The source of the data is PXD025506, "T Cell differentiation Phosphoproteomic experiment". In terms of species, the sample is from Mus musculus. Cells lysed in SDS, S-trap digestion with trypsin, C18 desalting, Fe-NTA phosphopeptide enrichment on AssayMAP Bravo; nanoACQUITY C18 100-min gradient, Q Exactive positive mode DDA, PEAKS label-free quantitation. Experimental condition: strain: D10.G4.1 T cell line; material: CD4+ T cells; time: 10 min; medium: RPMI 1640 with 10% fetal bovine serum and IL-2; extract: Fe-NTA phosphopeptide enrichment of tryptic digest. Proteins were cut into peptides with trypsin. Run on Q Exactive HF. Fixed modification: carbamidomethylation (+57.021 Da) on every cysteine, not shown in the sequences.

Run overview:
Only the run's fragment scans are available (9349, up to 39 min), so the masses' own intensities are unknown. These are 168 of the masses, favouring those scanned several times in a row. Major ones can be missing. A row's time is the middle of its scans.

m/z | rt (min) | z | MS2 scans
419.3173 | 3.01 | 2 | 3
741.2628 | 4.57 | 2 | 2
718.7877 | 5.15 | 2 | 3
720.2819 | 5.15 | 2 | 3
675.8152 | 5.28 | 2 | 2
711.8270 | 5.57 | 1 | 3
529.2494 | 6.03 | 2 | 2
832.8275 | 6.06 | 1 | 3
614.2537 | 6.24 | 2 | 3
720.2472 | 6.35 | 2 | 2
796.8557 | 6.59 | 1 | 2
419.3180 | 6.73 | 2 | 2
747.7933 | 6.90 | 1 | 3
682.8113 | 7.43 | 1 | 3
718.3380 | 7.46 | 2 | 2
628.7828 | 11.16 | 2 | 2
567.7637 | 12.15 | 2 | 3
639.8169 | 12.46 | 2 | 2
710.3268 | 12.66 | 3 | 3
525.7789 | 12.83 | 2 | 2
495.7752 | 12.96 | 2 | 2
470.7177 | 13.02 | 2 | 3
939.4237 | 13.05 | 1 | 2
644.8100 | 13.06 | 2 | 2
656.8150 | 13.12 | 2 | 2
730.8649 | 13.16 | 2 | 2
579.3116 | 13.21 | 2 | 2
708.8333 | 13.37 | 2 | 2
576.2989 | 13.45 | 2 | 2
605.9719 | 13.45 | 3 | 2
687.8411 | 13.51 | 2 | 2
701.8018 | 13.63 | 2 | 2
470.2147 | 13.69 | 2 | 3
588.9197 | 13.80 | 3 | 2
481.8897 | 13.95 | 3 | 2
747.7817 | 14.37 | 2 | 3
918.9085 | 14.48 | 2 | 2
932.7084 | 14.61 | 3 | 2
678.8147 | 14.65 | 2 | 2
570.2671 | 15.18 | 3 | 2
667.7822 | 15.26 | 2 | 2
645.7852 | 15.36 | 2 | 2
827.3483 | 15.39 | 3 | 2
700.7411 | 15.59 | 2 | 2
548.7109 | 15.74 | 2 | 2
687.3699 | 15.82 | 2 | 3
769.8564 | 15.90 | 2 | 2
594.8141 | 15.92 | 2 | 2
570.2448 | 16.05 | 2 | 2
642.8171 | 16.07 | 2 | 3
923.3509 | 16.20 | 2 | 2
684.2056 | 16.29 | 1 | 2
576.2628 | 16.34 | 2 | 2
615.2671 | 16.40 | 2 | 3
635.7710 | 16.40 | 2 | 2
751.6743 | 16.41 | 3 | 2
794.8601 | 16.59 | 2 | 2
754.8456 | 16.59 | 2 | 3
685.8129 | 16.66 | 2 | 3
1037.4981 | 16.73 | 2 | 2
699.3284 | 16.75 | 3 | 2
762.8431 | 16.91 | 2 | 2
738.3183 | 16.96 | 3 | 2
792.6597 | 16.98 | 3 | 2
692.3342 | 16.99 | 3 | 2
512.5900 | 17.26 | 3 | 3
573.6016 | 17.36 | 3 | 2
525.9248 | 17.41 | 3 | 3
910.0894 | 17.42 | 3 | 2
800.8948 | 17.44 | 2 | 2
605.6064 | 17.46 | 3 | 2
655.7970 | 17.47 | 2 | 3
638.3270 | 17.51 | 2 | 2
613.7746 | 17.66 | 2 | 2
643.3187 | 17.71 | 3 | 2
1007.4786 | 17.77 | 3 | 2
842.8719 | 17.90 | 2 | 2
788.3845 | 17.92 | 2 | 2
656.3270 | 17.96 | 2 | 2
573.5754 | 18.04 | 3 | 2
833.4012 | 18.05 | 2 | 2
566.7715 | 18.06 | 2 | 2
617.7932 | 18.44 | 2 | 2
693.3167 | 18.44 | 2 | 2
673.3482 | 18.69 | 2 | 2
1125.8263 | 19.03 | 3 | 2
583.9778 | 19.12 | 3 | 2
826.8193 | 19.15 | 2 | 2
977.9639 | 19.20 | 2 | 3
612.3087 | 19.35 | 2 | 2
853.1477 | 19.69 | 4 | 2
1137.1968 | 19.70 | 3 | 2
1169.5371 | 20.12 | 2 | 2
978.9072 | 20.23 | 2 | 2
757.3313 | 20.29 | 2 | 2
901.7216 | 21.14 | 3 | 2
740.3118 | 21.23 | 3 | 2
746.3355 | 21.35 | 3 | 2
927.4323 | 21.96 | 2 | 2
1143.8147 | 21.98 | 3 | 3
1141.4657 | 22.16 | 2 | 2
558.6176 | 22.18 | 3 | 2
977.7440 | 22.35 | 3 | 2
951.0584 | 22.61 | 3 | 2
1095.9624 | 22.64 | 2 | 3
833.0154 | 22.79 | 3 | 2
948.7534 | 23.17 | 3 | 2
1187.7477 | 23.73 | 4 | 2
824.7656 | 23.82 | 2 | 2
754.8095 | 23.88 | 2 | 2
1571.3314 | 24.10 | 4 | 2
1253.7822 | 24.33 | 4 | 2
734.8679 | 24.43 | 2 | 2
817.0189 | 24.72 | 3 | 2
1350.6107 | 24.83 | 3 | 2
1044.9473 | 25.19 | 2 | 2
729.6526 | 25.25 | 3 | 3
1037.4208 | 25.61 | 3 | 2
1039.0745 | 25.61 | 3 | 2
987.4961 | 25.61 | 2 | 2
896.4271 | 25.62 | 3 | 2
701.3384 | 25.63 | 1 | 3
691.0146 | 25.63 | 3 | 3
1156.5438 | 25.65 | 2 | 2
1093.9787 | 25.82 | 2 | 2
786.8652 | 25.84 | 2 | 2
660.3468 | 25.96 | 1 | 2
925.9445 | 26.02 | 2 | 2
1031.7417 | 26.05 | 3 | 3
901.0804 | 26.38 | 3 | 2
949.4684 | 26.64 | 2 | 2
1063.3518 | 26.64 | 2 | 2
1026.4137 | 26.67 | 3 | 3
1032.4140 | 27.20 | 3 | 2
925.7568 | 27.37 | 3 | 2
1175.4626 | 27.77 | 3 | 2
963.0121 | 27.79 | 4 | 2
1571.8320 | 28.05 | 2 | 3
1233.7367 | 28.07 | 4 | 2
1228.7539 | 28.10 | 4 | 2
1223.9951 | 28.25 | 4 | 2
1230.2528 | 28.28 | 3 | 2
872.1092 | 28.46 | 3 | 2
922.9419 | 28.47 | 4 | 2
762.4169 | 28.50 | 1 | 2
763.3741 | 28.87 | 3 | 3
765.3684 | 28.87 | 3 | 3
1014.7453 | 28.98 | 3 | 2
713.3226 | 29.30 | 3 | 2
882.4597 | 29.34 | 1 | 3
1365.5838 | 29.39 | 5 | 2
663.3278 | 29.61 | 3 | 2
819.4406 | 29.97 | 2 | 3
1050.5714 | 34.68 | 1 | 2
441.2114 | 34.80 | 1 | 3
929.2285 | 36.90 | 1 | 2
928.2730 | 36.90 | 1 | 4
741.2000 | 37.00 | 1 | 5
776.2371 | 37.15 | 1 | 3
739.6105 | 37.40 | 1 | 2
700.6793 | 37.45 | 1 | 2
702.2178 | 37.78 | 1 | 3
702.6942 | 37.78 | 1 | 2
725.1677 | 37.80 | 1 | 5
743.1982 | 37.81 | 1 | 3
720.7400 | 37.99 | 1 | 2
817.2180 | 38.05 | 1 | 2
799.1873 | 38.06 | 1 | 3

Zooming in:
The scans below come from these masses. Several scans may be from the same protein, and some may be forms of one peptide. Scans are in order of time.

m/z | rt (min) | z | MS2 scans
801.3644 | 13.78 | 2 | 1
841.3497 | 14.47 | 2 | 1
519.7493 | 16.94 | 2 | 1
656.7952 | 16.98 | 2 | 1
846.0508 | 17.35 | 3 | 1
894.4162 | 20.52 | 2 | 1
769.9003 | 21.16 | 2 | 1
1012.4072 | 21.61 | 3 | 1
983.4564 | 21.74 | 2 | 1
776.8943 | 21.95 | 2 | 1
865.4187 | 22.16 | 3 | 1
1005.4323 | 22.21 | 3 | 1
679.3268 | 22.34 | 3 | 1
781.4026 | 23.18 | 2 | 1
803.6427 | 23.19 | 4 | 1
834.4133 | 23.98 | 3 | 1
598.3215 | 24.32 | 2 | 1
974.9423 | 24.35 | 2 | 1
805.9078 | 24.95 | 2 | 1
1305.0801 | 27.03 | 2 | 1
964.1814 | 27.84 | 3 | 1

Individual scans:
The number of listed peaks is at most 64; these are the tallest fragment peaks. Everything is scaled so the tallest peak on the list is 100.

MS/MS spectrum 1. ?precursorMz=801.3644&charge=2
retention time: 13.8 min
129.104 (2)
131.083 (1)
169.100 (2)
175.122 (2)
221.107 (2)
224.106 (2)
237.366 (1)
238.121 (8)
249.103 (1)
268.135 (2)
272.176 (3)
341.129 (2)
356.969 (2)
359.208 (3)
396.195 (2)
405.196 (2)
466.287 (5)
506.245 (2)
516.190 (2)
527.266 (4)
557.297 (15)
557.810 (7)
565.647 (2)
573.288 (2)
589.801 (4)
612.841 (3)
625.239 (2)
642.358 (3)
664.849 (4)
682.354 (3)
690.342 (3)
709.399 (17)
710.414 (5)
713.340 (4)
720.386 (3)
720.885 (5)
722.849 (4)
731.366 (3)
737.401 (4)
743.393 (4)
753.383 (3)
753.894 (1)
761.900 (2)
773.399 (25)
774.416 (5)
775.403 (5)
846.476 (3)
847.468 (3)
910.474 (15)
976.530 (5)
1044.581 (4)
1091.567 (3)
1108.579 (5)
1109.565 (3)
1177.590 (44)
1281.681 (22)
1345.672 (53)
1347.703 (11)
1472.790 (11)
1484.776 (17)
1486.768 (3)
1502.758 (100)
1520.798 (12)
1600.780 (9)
Fragment matches: 175.122 = y1, 238.121 = b3-H3PO4, 272.176 = y2, 359.208 = y3, 396.195 = b5-H3PO4, 506.245 = y4, 573.288 = b12-H3PO4++, 589.801 = y11-NH3++, 682.354 = y13++, 731.366 = b8-H3PO4, 773.399 = y7, 846.476 = y8-CH4SO, 910.474 = y8, 1044.581 = y10-CH4SO, 1091.567 = y10-NH3, 1108.579 = y10, 1177.590 = y11-H2O, 1345.672 = y13-H2O
Top hit: S[+79.9663]APASPTHPGLM[+15.9949]SPR
Confidence in the match: 90%
Other candidates: SAPAS[+79.9663]PTHPGLM[+15.9949]SPR [5%]

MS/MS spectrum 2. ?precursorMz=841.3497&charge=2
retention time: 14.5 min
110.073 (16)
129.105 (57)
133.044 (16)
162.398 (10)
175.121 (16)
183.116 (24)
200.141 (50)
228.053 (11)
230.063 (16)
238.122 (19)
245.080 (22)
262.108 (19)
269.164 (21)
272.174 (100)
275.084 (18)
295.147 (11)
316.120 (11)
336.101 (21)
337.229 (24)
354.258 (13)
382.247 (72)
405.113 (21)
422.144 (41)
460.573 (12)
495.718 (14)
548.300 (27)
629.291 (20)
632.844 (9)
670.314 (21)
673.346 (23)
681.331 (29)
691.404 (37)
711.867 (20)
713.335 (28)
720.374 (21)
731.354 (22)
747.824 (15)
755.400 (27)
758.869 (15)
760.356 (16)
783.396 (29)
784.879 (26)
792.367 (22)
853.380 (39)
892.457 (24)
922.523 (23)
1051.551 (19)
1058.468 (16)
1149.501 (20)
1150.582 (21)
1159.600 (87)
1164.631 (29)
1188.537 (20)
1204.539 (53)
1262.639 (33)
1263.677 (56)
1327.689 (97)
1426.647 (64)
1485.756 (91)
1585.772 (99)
Relative to scan 1, this peptide measures about 79.97 Da heavier. Shared peaks include that scan's y1 and y2. Shifted by that mass: scan 1's y7 to 853.380, y10 to 1188.537.
Fragment matches: 110.073 = imm H, 175.121 = y1, 238.122 = b3-H3PO4, 272.174 = y2, 336.101 = b3, 422.144 = y3-NH3, 495.718 = y8++, 629.291 = y11-H2O++, 673.346 = y13-H3PO4++, 713.335 = y13-H2O++, 731.354 = b8-H3PO4, 755.400 = y7-H3PO4, 792.367 = precursor-H3PO4++, 853.380 = y7, 892.457 = y8-H3PO4, 1188.537 = y10, 1426.647 = y13-NH3
Top hit: S[+79.9663]APASPTHPGLM[+15.9949]S[+79.9663]PR
Confidence in the match: 75%
Other candidates: SAPAS[+79.9663]PTHPGLM[+15.9949]S[+79.9663]PR [25%]

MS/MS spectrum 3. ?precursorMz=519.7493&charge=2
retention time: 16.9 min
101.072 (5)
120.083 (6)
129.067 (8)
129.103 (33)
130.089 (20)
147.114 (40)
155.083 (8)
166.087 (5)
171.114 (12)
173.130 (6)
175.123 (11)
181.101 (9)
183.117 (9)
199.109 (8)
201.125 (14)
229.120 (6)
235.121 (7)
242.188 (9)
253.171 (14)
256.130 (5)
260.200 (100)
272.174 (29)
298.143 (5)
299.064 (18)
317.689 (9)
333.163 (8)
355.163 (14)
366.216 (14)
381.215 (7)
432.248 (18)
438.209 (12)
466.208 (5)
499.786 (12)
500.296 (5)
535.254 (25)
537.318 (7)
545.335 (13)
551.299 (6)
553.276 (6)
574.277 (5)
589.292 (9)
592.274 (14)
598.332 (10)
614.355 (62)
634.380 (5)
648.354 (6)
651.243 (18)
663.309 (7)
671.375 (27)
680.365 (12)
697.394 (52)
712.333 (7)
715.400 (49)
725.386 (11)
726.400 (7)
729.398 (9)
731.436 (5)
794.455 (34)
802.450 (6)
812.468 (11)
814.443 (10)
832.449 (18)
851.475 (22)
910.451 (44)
Fragment matches: 101.072 = a2, 129.067 = b2, 129.103 = y1-H2O, 130.089 = y1-NH3, 147.114 = y1, 242.188 = y2-H2O, 256.130 = int(GPT), 260.200 = y2, 432.248 = y4, 545.335 = y5, 614.355 = y6-H3PO4, 651.243 = int(PTS[+79.9663]LGD), 712.333 = y6, 715.400 = y7-H3PO4, 812.468 = y8-H3PO4
Top hit: AGPTS[+79.9663]LGDIK
Confidence in the match: 98%
Other candidates: n/a

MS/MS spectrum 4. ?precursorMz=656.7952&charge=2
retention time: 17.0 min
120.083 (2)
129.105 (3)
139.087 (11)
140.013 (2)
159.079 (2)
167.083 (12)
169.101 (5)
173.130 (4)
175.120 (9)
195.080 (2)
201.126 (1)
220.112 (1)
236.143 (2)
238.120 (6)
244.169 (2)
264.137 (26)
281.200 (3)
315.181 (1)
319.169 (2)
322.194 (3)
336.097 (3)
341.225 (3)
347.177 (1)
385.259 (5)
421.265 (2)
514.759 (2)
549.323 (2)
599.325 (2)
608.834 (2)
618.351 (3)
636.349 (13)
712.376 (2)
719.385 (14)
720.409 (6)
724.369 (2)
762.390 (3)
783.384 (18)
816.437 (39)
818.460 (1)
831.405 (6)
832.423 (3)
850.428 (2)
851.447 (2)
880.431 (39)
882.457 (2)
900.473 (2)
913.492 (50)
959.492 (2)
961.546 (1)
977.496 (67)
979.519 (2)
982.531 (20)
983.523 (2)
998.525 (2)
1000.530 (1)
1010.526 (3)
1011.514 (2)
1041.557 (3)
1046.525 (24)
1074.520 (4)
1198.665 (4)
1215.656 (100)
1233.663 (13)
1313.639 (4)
Fragment matches: 120.083 = imm F, 169.101 = b2, 175.120 = y1, 238.120 = b3-H3PO4, 322.194 = y2, 336.097 = b3, 421.265 = y3, 549.323 = y4, 618.351 = y5-H2O, 636.349 = y5, 719.385 = y6-CH4SO, 783.384 = y6, 816.437 = y7-CH4SO, 880.431 = y7, 913.492 = y8-CH4SO, 959.492 = y8-H2O, 977.496 = y8, 1046.525 = y9-H3PO4
Top hit: APS[+79.9663]PPM[+15.9949]SQVFR
Confidence in the match: 99%
Other candidates: n/a

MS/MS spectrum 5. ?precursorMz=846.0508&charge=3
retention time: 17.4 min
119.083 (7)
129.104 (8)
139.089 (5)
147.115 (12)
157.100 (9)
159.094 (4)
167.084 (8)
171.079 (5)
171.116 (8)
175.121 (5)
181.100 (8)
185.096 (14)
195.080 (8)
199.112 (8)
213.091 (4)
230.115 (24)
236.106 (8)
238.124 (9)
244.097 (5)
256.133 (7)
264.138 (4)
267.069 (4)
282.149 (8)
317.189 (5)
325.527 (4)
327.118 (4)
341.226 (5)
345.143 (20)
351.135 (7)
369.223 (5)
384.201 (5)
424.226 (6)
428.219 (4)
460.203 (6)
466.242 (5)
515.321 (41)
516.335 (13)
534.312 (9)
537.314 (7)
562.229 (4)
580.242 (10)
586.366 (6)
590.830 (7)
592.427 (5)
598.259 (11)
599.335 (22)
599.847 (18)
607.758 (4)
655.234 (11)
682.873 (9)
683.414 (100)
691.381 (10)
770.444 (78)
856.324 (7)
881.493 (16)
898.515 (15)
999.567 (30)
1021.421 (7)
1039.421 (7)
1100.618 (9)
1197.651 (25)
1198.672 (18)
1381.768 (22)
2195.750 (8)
Fragment matches: 129.104 = y1-H2O, 147.115 = y1, 171.116 = int(TP-CO), 181.100 = int(TP-H2O), 199.112 = int(TP), 213.091 = b2-NH3, 230.115 = b2, 244.097 = int(QD), 256.133 = int(SPA), 264.138 = int(PSP-H2O), 282.149 = int(PSP), 345.143 = b3, 424.226 = int(PAPSA), 428.219 = int(PTTQ), 515.321 = y5, 586.366 = y6, 590.830 = y12-NH3++, 598.259 = b6-H3PO4, 599.335 = y12++, 682.873 = y14-NH3++, 683.414 = y7, 691.381 = y14++, 770.444 = y8, 881.493 = y9-NH3, 898.515 = y9, 999.567 = y10, 1100.618 = y11, 1197.651 = y12, 1381.768 = y14
Top hit: TQDPSS[+79.9663]PCTTPSPTTQSPAPSAIK
Confidence in the match: 50%
Other candidates: TQDPSSPCTT[+79.9663]PSPTTQSPAPSAIK [15%]; TQDPS[+79.9663]SPCTTPSPTTQSPAPSAIK [15%]

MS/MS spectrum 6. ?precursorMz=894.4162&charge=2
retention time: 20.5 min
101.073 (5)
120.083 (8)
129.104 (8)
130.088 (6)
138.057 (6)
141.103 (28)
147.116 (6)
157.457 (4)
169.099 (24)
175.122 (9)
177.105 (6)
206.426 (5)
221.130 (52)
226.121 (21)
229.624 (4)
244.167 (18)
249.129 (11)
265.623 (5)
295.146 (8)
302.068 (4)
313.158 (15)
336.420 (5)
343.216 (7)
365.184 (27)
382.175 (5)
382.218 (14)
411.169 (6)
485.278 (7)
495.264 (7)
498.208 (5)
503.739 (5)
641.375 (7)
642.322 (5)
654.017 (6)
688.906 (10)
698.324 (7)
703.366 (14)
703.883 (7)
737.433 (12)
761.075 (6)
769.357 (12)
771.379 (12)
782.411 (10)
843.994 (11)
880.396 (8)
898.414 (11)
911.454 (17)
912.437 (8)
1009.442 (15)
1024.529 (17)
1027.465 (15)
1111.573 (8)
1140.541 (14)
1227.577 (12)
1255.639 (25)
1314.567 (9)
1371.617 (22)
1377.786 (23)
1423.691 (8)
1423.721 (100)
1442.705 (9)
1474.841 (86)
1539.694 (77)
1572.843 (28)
Fragment matches: 120.083 = imm F, 129.104 = y1-H2O, 130.088 = y1-NH3, 147.116 = y1, 221.130 = a2, 226.121 = int(PAG), 244.167 = y2, 249.129 = b2, 411.169 = y3, 498.208 = y4, 698.324 = y6, 769.357 = y7, 880.396 = y8-H2O, 898.414 = y8, 1009.442 = y9-H2O, 1140.541 = y10, 1227.577 = y11, 1314.567 = y12, 1371.617 = y13, 1539.694 = y15
Top hit: TFPAGSSLEEASLSS[+79.9663]PK
Confidence in the match: 95%
Other candidates: n/a

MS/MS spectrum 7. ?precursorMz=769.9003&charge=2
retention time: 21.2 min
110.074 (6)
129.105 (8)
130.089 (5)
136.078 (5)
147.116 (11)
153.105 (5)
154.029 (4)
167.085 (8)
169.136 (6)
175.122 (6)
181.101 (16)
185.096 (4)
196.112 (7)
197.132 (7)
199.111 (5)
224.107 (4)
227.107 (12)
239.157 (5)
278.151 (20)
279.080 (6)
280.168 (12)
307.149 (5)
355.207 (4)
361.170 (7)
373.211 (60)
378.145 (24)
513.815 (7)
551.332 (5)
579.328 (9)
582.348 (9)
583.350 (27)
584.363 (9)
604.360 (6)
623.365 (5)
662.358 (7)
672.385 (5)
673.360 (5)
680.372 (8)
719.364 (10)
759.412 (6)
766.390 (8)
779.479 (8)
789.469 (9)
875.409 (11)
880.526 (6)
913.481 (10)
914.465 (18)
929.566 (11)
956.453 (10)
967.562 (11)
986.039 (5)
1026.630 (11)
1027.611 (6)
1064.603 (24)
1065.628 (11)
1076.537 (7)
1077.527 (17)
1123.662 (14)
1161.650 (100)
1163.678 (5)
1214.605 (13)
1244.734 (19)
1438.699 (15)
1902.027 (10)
Fragment matches: 129.105 = y1-H2O, 130.089 = y1-NH3, 147.116 = y1, 169.136 = a2, 197.132 = b2, 199.111 = int(TP), 280.168 = b3-H3PO4, 355.207 = y3-H2O, 373.211 = y3, 378.145 = b3, 583.350 = y5, 662.358 = b7-H3PO4, 759.412 = b8-H3PO4, 779.479 = y7, 880.526 = y8, 956.453 = b9, 967.562 = y9, 1064.603 = y10, 1161.650 = y11
Top hit: VPT[+79.9663]PPSTPVPLPEK
Confidence in the match: 98%
Other candidates: n/a

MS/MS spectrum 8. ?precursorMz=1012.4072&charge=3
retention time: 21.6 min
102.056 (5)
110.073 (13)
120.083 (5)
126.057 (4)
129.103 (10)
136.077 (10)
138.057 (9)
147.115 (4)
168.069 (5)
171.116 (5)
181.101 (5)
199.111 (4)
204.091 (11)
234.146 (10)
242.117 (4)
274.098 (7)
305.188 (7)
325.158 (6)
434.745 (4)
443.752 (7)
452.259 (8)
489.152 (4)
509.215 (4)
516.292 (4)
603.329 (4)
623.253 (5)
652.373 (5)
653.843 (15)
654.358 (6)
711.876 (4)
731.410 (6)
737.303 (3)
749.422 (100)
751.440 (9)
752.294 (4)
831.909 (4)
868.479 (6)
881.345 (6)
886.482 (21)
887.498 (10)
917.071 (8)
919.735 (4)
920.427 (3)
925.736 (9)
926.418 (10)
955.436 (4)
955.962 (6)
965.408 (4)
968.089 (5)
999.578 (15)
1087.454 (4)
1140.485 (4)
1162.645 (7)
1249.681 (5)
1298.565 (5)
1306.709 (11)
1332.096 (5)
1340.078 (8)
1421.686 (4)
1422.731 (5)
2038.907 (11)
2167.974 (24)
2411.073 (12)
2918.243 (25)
Fragment matches: 102.056 = imm E, 110.073 = imm H, 120.083 = imm F, 129.103 = y1-H2O, 136.077 = imm Y, 147.115 = y1, 171.116 = int(PT-CO), 181.101 = int(PT-H2O), 199.111 = int(PT), 234.146 = y2, 242.117 = b3, 305.188 = y3, 325.158 = b4-H2O, 434.745 = y8-H2O++, 443.752 = y8++, 452.259 = y4, 489.152 = int(EEDD), 652.373 = y6, 653.843 = y12++, 731.410 = y7-H2O, 749.422 = y7, 831.909 = y15-NH3++, 868.479 = y8-H2O, 886.482 = y8, 955.436 = y17++, 999.578 = y9, 1140.485 = y20-NH3++, 1162.645 = y10, 1249.681 = y11, 1306.709 = y12, 1421.686 = y13, 2038.907 = y18, 2167.974 = y19, 2411.073 = y21
Top hit: SGPTS[+79.9663]DNEEEDDEEDGSYLHPSLFASK
Confidence in the match: 55%
Other candidates: SGPT[+79.9663]SDNEEEDDEEDGSYLHPSLFASK [40%]

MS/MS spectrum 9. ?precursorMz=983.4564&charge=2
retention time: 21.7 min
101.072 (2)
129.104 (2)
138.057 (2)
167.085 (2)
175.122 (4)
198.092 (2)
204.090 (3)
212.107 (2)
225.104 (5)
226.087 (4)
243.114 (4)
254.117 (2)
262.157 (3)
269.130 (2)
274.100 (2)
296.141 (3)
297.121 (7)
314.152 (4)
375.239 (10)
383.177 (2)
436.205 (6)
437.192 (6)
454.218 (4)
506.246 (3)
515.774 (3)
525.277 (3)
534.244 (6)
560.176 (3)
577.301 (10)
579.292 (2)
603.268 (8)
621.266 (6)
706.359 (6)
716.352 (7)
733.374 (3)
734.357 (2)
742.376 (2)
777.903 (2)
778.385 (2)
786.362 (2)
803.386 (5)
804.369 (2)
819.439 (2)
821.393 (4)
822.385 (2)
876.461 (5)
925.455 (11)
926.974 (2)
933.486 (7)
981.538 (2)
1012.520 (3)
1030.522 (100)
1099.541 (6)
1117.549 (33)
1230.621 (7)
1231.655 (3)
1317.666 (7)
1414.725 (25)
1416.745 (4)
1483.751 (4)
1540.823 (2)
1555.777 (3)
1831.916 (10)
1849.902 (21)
Fragment matches: 101.072 = a1, 175.122 = y1, 225.104 = b2-H2O, 226.087 = b2-NH3, 243.114 = b2, 262.157 = y2, 296.141 = b3-H2O, 297.121 = b3-NH3, 314.152 = b3, 375.239 = y3, 515.774 = y10++, 577.301 = y5, 742.376 = y15-H3PO4++, 777.903 = y16-H3PO4++, 819.439 = y7, 876.461 = y8, 933.486 = y9, 1012.520 = y10-H2O, 1030.522 = y10, 1099.541 = y11-H2O, 1117.549 = y11, 1230.621 = y12, 1317.666 = y13, 1414.725 = y14, 1483.751 = y15-H3PO4
Top hit: QNAAS[+79.9663]PSLSPGGLESDLSR
Confidence in the match: 99%
Other candidates: n/a

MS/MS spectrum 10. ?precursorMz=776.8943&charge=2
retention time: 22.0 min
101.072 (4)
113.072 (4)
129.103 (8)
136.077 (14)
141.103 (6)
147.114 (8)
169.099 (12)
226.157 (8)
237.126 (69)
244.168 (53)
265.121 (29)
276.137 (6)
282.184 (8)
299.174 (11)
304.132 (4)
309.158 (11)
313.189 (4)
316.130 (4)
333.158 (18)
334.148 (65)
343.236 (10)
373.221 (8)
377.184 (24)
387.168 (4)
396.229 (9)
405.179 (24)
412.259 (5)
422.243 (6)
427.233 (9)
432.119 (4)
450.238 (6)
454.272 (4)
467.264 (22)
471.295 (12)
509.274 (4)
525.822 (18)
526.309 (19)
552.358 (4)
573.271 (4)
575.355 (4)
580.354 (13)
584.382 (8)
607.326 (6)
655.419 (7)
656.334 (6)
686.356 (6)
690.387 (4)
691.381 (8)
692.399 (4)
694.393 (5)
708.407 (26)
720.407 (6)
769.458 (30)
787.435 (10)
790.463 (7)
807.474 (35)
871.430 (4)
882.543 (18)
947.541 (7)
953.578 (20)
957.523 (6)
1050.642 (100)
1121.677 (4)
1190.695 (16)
Fragment matches: none
Top hit: unidentified

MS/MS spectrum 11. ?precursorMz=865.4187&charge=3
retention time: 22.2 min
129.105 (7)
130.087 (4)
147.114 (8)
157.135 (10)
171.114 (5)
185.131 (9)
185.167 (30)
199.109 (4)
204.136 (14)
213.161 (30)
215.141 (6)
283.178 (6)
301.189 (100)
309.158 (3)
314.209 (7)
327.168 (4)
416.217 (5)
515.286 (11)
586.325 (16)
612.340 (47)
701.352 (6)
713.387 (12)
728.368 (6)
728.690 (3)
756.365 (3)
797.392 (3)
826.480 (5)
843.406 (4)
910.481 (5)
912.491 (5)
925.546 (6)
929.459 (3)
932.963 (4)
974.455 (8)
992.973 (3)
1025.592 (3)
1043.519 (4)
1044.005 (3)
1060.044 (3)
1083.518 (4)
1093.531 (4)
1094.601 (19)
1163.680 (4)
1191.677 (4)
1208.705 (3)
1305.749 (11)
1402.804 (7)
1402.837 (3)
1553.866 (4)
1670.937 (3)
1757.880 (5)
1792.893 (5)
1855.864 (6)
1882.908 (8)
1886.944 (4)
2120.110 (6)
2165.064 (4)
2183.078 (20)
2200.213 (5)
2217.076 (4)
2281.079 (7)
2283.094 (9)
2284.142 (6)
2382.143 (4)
Fragment matches: 130.087 = y1-NH3, 147.114 = y1, 171.114 = int(GL), 185.167 = a2, 199.109 = int(TP), 204.136 = y2, 213.161 = b2, 215.141 = int(LT), 283.178 = y3-H2O, 301.189 = y3, 309.158 = int(PTQ-H2O), 314.209 = b3, 327.168 = int(PTQ), 416.217 = y4, 586.325 = y6, 701.352 = y7, 1043.519 = y19-H3PO4++, 2183.078 = y20-H3PO4
Top hit: VLTPTQVM[+15.9949]NRPSS[+79.9663]ISWDGLDPGK
Confidence in the match: 50%
Other candidates: VLTPTQVM[+15.9949]NRPS[+79.9663]SISWDGLDPGK [35%]; VLTPT[+79.9663]QVM[+15.9949]NRPSSISWDGLDPGK [5%]; VLTPTQVM[+15.9949]NRPSSIS[+79.9663]WDGLDPGK [5%]

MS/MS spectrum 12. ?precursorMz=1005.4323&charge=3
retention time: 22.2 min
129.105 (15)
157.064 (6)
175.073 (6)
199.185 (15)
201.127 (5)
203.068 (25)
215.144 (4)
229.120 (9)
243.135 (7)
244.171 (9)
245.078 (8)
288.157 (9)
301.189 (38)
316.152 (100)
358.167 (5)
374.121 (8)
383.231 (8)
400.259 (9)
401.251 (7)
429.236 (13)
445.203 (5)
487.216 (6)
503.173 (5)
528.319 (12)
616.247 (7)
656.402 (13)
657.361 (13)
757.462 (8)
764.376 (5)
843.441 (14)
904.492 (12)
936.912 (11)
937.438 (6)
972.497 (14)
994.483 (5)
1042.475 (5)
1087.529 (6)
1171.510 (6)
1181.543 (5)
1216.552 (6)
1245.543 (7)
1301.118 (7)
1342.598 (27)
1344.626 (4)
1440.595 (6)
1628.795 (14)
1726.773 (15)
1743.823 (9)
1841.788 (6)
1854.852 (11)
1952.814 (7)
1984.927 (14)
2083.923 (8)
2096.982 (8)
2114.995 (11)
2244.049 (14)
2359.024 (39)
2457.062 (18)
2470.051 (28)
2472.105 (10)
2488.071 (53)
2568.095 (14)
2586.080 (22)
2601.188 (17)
Fragment matches: 129.105 = y1-H2O, 175.073 = a2, 203.068 = b2, 229.120 = int(DL), 243.135 = int(IE), 244.171 = y2, 245.078 = int(ED), 288.157 = a3, 301.189 = y3, 316.152 = b3, 358.167 = int(IED), 374.121 = int(EDE), 383.231 = y4-NH3, 400.259 = y4, 429.236 = b4, 528.319 = y5, 657.361 = y6, 764.376 = y14-H3PO4++, 843.441 = y7, 936.912 = y17-H3PO4++, 972.497 = y8, 1042.475 = y18++, 1087.529 = y9, 1171.510 = y20++, 1216.552 = y10, 1342.598 = y12-H3PO4, 1440.595 = y12, 1628.795 = y15-H3PO4, 1726.773 = y15, 1743.823 = y16-H3PO4, 1841.788 = y16, 1952.814 = y17-H2O, 2083.923 = y18, 2114.995 = y19-H3PO4, 2244.049 = y20-H3PO4, 2359.024 = y21-H3PO4, 2457.062 = y21, 2488.071 = y22-H3PO4, 2568.095 = y22-H2O, 2586.080 = y22, 2601.188 = y23-H3PO4
Top hit: SDLIEDEELEDTGKGS[+79.9663]EDEWEQVGPK
Confidence in the match: 99%
Other candidates: n/a

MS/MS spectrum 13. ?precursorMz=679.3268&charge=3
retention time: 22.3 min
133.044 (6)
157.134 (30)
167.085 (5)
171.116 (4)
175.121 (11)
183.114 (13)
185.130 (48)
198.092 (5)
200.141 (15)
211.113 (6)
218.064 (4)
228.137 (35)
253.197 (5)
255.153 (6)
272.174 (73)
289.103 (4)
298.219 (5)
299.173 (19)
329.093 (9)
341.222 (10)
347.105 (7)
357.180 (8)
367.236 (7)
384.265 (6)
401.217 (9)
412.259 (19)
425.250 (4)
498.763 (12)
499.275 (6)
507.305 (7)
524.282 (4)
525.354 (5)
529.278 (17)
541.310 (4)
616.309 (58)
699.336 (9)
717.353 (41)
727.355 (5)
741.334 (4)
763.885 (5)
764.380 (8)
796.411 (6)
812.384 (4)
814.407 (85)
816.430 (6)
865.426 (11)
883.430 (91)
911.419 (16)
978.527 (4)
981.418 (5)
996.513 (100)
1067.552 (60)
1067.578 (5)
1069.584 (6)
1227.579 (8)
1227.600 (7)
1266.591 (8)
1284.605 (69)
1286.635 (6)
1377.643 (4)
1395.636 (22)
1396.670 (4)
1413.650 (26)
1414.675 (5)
Fragment matches: 133.044 = imm C(cam), 157.134 = a2, 175.121 = y1, 185.130 = b2, 200.141 = int(LN-CO), 228.137 = int(LN), 272.174 = y2, 299.173 = int(ALN), 329.093 = int(EGC-H2O), 341.222 = int(LNL), 347.105 = int(EGC), 357.180 = int(NLE), 384.265 = a4, 401.217 = y3, 412.259 = b4, 498.763 = y9-H3PO4++, 529.278 = y4, 616.309 = y5, 717.353 = y6, 814.407 = y7, 883.430 = y8-H3PO4, 981.418 = y8, 996.513 = y9-H3PO4, 1067.552 = y10-H3PO4, 1227.579 = y11-H3PO4, 1284.605 = y12-H3PO4, 1413.650 = y13-H3PO4
Top hit: IALNLEGCALS[+79.9663]PTSQEPR
Confidence in the match: 99%
Other candidates: n/a

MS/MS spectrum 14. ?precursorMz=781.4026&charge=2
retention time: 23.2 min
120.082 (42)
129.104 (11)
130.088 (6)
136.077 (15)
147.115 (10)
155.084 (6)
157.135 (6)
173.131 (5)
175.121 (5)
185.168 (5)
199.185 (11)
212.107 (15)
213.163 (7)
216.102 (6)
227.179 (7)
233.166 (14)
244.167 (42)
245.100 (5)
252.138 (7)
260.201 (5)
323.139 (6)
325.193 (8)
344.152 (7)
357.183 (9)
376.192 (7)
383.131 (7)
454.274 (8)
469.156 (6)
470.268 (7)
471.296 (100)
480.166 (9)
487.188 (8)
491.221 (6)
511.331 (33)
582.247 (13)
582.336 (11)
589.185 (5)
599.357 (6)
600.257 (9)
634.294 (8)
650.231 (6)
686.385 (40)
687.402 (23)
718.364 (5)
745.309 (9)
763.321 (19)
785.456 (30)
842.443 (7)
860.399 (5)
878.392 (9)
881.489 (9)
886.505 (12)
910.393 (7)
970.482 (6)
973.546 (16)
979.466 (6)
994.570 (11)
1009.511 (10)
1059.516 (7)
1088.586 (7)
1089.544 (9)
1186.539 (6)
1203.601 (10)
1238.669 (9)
Fragment matches: 129.104 = y1-H2O, 130.088 = y1-NH3, 147.115 = y1, 199.185 = a2, 227.179 = b2, 244.167 = y2, 470.268 = b4, 511.331 = y5, 881.489 = y9-H3PO4, 979.466 = y9, 994.570 = y10-H3PO4
Top hit: ILNELS[+79.9663]SDVPGIPK
Confidence in the match: 60%
Other candidates: ILNELSS[+79.9663]DVPGIPK [30%]

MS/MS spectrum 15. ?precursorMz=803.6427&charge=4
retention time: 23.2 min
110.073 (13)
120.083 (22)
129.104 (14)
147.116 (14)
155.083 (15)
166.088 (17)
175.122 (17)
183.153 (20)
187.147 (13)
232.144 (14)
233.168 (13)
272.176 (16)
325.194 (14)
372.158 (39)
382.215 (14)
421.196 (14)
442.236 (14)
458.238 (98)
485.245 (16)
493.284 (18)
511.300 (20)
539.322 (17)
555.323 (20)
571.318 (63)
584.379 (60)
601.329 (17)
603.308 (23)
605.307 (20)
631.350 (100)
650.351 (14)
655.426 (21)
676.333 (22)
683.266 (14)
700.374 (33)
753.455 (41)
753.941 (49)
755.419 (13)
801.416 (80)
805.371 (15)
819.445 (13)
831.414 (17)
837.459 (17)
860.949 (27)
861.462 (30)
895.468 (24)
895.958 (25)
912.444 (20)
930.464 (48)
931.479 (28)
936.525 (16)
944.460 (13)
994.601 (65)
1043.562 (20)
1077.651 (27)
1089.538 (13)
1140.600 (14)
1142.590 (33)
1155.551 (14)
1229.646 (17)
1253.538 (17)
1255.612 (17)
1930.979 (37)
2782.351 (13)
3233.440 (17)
Fragment matches: 110.073 = imm H, 175.122 = y1, 442.236 = b5, 458.238 = y4-H2O, 555.323 = b6, 605.307 = y5, 676.333 = y6, 819.445 = b9-H2O, 837.459 = b9, 860.949 = y16++, 895.468 = y17-H3PO4++, 936.525 = b10, 944.460 = y17++, 1089.538 = y21-H3PO4++, 1142.590 = y10, 1229.646 = y11
Top hit: APTTALPQGVVM[+15.9949]AAS[+79.9663]PGSLHSPQQLAEEATR
Confidence in the match: 85%
Other candidates: n/a

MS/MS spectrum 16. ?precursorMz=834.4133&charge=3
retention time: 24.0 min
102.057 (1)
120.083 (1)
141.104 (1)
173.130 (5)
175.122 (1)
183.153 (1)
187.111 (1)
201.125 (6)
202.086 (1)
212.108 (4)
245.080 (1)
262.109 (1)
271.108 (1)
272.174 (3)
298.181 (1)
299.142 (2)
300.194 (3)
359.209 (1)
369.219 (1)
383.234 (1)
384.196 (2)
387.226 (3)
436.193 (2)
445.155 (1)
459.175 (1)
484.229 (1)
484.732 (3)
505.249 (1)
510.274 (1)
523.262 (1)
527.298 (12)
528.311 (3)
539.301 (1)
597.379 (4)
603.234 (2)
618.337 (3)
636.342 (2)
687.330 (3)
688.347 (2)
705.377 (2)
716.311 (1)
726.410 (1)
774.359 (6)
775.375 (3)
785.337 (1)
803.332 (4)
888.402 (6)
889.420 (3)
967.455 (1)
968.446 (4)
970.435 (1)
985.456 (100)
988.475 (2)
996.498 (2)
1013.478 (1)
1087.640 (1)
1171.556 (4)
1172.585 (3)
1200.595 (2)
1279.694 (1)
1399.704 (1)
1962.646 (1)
Fragment matches: 173.130 = a2, 175.122 = y1, 187.111 = int(VS), 201.125 = b2, 202.086 = int(NS), 272.174 = y2, 300.194 = b3, 359.209 = y3, 369.219 = b4-H2O, 387.226 = b4, 436.193 = y8-NH3++, 484.229 = y9-H2O++, 510.274 = y5-NH3, 527.298 = y5, 687.330 = y6, 774.359 = y7, 888.402 = y8, 967.455 = y9-H2O, 968.446 = y9-NH3, 985.456 = y9, 1171.556 = y11, 1399.704 = b14-H2O
Top hit: SLVSPIPS[+79.9663]PTGTISVPNSCPASPR
Confidence in the match: 70%
Other candidates: SLVSPIPSPTGT[+79.9663]ISVPNSCPASPR [15%]; SLVSPIPSPT[+79.9663]GTISVPNSCPASPR [10%]; SLVS[+79.9663]PIPSPTGTISVPNSCPASPR [5%]

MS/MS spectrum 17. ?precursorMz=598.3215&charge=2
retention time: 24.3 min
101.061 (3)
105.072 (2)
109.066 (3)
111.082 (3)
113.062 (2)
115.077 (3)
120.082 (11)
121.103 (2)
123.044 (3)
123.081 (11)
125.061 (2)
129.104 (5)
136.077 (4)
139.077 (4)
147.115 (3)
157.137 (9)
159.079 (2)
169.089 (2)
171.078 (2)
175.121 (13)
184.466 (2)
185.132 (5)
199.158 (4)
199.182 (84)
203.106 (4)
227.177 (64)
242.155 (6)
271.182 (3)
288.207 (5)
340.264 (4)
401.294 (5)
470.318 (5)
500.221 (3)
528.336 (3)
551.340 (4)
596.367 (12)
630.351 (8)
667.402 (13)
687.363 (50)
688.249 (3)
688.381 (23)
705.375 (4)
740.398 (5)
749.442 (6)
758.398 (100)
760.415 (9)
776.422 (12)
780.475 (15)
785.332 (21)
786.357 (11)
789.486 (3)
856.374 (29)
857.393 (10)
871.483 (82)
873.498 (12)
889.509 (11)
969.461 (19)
Fragment matches: 157.137 = int(LA-CO), 175.121 = y1, 185.132 = int(LA), 199.182 = a2, 227.177 = b2, 271.182 = y2-NH3, 288.207 = y2, 340.264 = b3, 401.294 = y3, 470.318 = y4-H3PO4, 630.351 = y5-H3PO4, 687.363 = y6-H3PO4, 758.398 = y7-H3PO4, 785.332 = y6, 856.374 = y7, 871.483 = y8-H3PO4, 969.461 = y8
Top hit: LLLAGCS[+79.9663]LLR
Confidence in the match: 99%
Other candidates: n/a

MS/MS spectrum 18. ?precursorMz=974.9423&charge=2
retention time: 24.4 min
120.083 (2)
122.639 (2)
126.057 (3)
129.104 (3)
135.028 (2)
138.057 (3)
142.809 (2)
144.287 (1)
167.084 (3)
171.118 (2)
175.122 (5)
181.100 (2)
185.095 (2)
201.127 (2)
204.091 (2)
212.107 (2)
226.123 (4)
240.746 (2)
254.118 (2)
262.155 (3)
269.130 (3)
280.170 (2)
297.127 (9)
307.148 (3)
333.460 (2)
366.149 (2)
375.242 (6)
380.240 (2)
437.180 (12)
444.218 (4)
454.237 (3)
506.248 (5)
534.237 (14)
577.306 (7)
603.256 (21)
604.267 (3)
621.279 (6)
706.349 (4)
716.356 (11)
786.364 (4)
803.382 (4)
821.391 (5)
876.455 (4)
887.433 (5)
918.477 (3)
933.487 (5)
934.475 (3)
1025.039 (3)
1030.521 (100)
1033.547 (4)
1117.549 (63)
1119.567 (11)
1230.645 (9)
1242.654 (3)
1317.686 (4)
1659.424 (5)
Compared with scan 9, this peptide measures about 17.03 Da lighter. The peaks in common include that scan's y3, y5, y8, y9, y10, y11, y12 and y13. Shifted by that mass: that scan's b3 to 297.127.
Fragment matches: 167.084 = int(PS-H2O), 175.122 = y1, 185.095 = int(PS), 201.127 = int(SL), 212.107 = int(PGG), 262.155 = y2, 269.130 = a3, 297.127 = b3, 375.242 = y3, 437.180 = b5-H3PO4, 454.237 = int(PGGLE), 534.237 = b6-H3PO4, 577.306 = y5, 621.279 = b7-H3PO4, 706.349 = y6, 821.391 = b9-H3PO4, 876.455 = y8, 933.487 = y9, 1030.521 = y10, 1117.549 = y11, 1230.645 = y12, 1317.686 = y13
Top hit: [-17.0265]-QNAAS[+79.9663]PSLSPGGLESDLSR
Confidence in the match: 99%
Other candidates: n/a

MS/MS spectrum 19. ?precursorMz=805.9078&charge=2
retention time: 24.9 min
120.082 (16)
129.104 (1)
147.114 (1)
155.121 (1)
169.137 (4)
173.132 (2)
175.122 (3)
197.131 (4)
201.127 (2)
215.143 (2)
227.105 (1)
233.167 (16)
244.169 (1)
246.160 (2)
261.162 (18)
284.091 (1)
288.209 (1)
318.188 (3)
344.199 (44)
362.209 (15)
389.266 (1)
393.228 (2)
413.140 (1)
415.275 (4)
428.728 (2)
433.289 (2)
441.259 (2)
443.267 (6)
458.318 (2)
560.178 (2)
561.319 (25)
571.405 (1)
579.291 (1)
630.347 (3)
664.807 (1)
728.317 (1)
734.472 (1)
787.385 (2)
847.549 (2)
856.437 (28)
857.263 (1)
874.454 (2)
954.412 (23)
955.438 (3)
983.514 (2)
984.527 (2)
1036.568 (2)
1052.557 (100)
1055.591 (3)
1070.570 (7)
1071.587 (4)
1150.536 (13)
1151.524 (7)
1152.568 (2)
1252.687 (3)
Fragment matches: 120.082 = imm F, 175.122 = y1, 197.131 = int(VP), 201.127 = int(TV), 215.143 = int(LT), 227.105 = int(PE), 233.167 = a2, 246.160 = y2, 261.162 = b2, 344.199 = b3-H2O, 362.209 = b3, 393.228 = y3, 428.728 = y8-H3PO4++, 443.267 = b4-H2O, 561.319 = y5, 630.347 = y6-H3PO4, 728.317 = y6, 856.437 = y8-H3PO4, 954.412 = y8, 1052.557 = y10-H3PO4, 1150.536 = y10, 1252.687 = y12-H3PO4
Top hit: FLTVPVPES[+79.9663]PAFAR
Confidence in the match: 99%
Other candidates: n/a

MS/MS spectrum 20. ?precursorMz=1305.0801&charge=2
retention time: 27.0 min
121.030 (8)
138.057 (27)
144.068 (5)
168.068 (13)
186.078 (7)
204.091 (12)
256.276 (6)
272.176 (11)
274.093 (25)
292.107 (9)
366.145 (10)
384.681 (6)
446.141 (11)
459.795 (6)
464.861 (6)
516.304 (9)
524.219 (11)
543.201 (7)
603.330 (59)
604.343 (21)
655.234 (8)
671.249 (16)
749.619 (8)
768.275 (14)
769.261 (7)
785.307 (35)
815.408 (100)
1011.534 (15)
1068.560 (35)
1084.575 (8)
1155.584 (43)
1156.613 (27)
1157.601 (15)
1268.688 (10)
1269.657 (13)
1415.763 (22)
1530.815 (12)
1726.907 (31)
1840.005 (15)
Fragment matches: 272.176 = y2, 446.141 = b4-H3PO4, 516.304 = y4, 543.201 = b5-H3PO4, 603.330 = y5, 671.249 = b6-H3PO4, 785.307 = b7-H3PO4, 815.408 = y7, 1011.534 = y9, 1068.560 = y10, 1155.584 = y11, 1268.688 = y12, 1415.763 = y13, 1726.907 = y16
Top hit: TCDS[+79.9663]PQNPVDFISGPVPDSPFPR
Confidence in the match: 75%
Other candidates: T[+79.9663]CDSPQNPVDFISGPVPDSPFPR [15%]

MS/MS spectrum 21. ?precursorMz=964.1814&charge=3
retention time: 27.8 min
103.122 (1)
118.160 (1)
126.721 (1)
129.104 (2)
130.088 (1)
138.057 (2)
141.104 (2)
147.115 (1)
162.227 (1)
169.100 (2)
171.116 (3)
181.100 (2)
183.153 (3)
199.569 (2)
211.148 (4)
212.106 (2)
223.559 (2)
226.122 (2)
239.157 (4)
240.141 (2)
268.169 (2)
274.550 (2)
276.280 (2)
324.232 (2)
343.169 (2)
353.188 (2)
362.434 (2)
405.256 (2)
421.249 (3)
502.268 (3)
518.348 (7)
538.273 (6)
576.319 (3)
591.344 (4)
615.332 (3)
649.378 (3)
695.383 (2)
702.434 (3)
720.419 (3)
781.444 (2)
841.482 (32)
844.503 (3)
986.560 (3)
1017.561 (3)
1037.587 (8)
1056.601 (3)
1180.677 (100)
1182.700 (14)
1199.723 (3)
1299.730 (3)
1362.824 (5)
Fragment matches: 129.104 = y1-H2O, 130.088 = y1-NH3, 141.104 = int(PA-CO), 147.115 = y1, 169.100 = int(PA), 171.116 = b2, 183.153 = int(PL-CO), 211.148 = int(PL), 212.106 = int(PGG), 268.169 = int(GLP), 324.232 = int(PLL), 844.503 = y10, 1037.587 = b10, 1180.677 = y14
Top hit: AVTPPM[+15.9949]PLLTPAT[+79.9663]PGGLPPAAAVAAAAATAK
Confidence in the match: 55%
Other candidates: n/a

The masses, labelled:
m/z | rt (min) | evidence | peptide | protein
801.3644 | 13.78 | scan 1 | S[+79.9663]APASPTHPGLM[+15.9949]SPR (site uncertain) | Foxk1
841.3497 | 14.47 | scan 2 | S[+79.9663]APASPTHPGLM[+15.9949]S[+79.9663]PR (site uncertain) | Foxk1
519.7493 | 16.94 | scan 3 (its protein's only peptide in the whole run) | AGPTS[+79.9663]LGDIK | Trafd1 (rests on one peptide)
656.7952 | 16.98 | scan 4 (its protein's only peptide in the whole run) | APS[+79.9663]PPM[+15.9949]SQVFR | Eif4enif1 (rests on one peptide)
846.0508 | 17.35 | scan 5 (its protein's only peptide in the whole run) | TQDPSS[+79.9663]PCTTPSPTTQSPAPSAIK (site uncertain) | Chaf1b (rests on one peptide)
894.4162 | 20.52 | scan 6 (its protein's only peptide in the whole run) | TFPAGSSLEEASLSS[+79.9663]PK | Heatr6 (rests on one peptide)
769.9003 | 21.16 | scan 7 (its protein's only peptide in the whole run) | VPT[+79.9663]PPSTPVPLPEK | Kmt2b (rests on one peptide)
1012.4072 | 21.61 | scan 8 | SGPTS[+79.9663]DNEEEDDEEDGSYLHPSLFASK (site uncertain) | Sfswap
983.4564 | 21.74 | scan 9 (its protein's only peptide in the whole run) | QNAAS[+79.9663]PSLSPGGLESDLSR | Arhgap27 (rests on one peptide)
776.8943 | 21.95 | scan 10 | no label | -
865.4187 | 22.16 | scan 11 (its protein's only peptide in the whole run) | VLTPTQVM[+15.9949]NRPSS[+79.9663]ISWDGLDPGK (site uncertain) | Pebp1 (rests on one peptide)
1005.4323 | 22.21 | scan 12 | SDLIEDEELEDTGKGS[+79.9663]EDEWEQVGPK | Usp10
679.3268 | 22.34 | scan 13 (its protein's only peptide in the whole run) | IALNLEGCALS[+79.9663]PTSQEPR | Ogfr (rests on one peptide)
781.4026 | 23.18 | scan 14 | ILNELS[+79.9663]SDVPGIPK (site uncertain) | Crem
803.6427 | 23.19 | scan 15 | APTTALPQGVVM[+15.9949]AAS[+79.9663]PGSLHSPQQLAEEATR | Crem
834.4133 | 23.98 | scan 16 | SLVSPIPS[+79.9663]PTGTISVPNSCPASPR (site uncertain) | Foxk1
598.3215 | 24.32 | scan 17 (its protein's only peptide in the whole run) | LLLAGCS[+79.9663]LLR | Tmem176a (rests on one peptide)
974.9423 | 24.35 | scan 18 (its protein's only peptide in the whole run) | [-17.0265]-QNAAS[+79.9663]PSLSPGGLESDLSR | Arhgap27 (rests on one peptide)
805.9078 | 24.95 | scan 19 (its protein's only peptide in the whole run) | FLTVPVPES[+79.9663]PAFAR | Klrg2 (rests on one peptide)
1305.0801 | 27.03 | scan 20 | TCDS[+79.9663]PQNPVDFISGPVPDSPFPR (site uncertain) | Usp10
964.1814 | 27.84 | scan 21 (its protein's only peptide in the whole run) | AVTPPM[+15.9949]PLLTPAT[+79.9663]PGGLPPAAAVAAAAATAK (uncertain) | Puf60, if the peptide is right (rests on one peptide)

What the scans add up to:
- Scans 1, 2 and 16: 2 peptides of Forkhead box protein K1 (Foxk1, P42128). These scans cover residues 222-245 and 402-416 of its 719 residues.
- Scans 12 and 20: 2 peptides of Ubiquitin carboxyl-terminal hydrolase 10 (Usp10, P52479). These scans cover residues 205-227 and 555-580 of its 792 residues.
- Scans 14 and 15: 2 peptides of cAMP-responsive element modulator (Crem, P27699). These scans cover residues 137-150 and 270-300 of its 357 residues.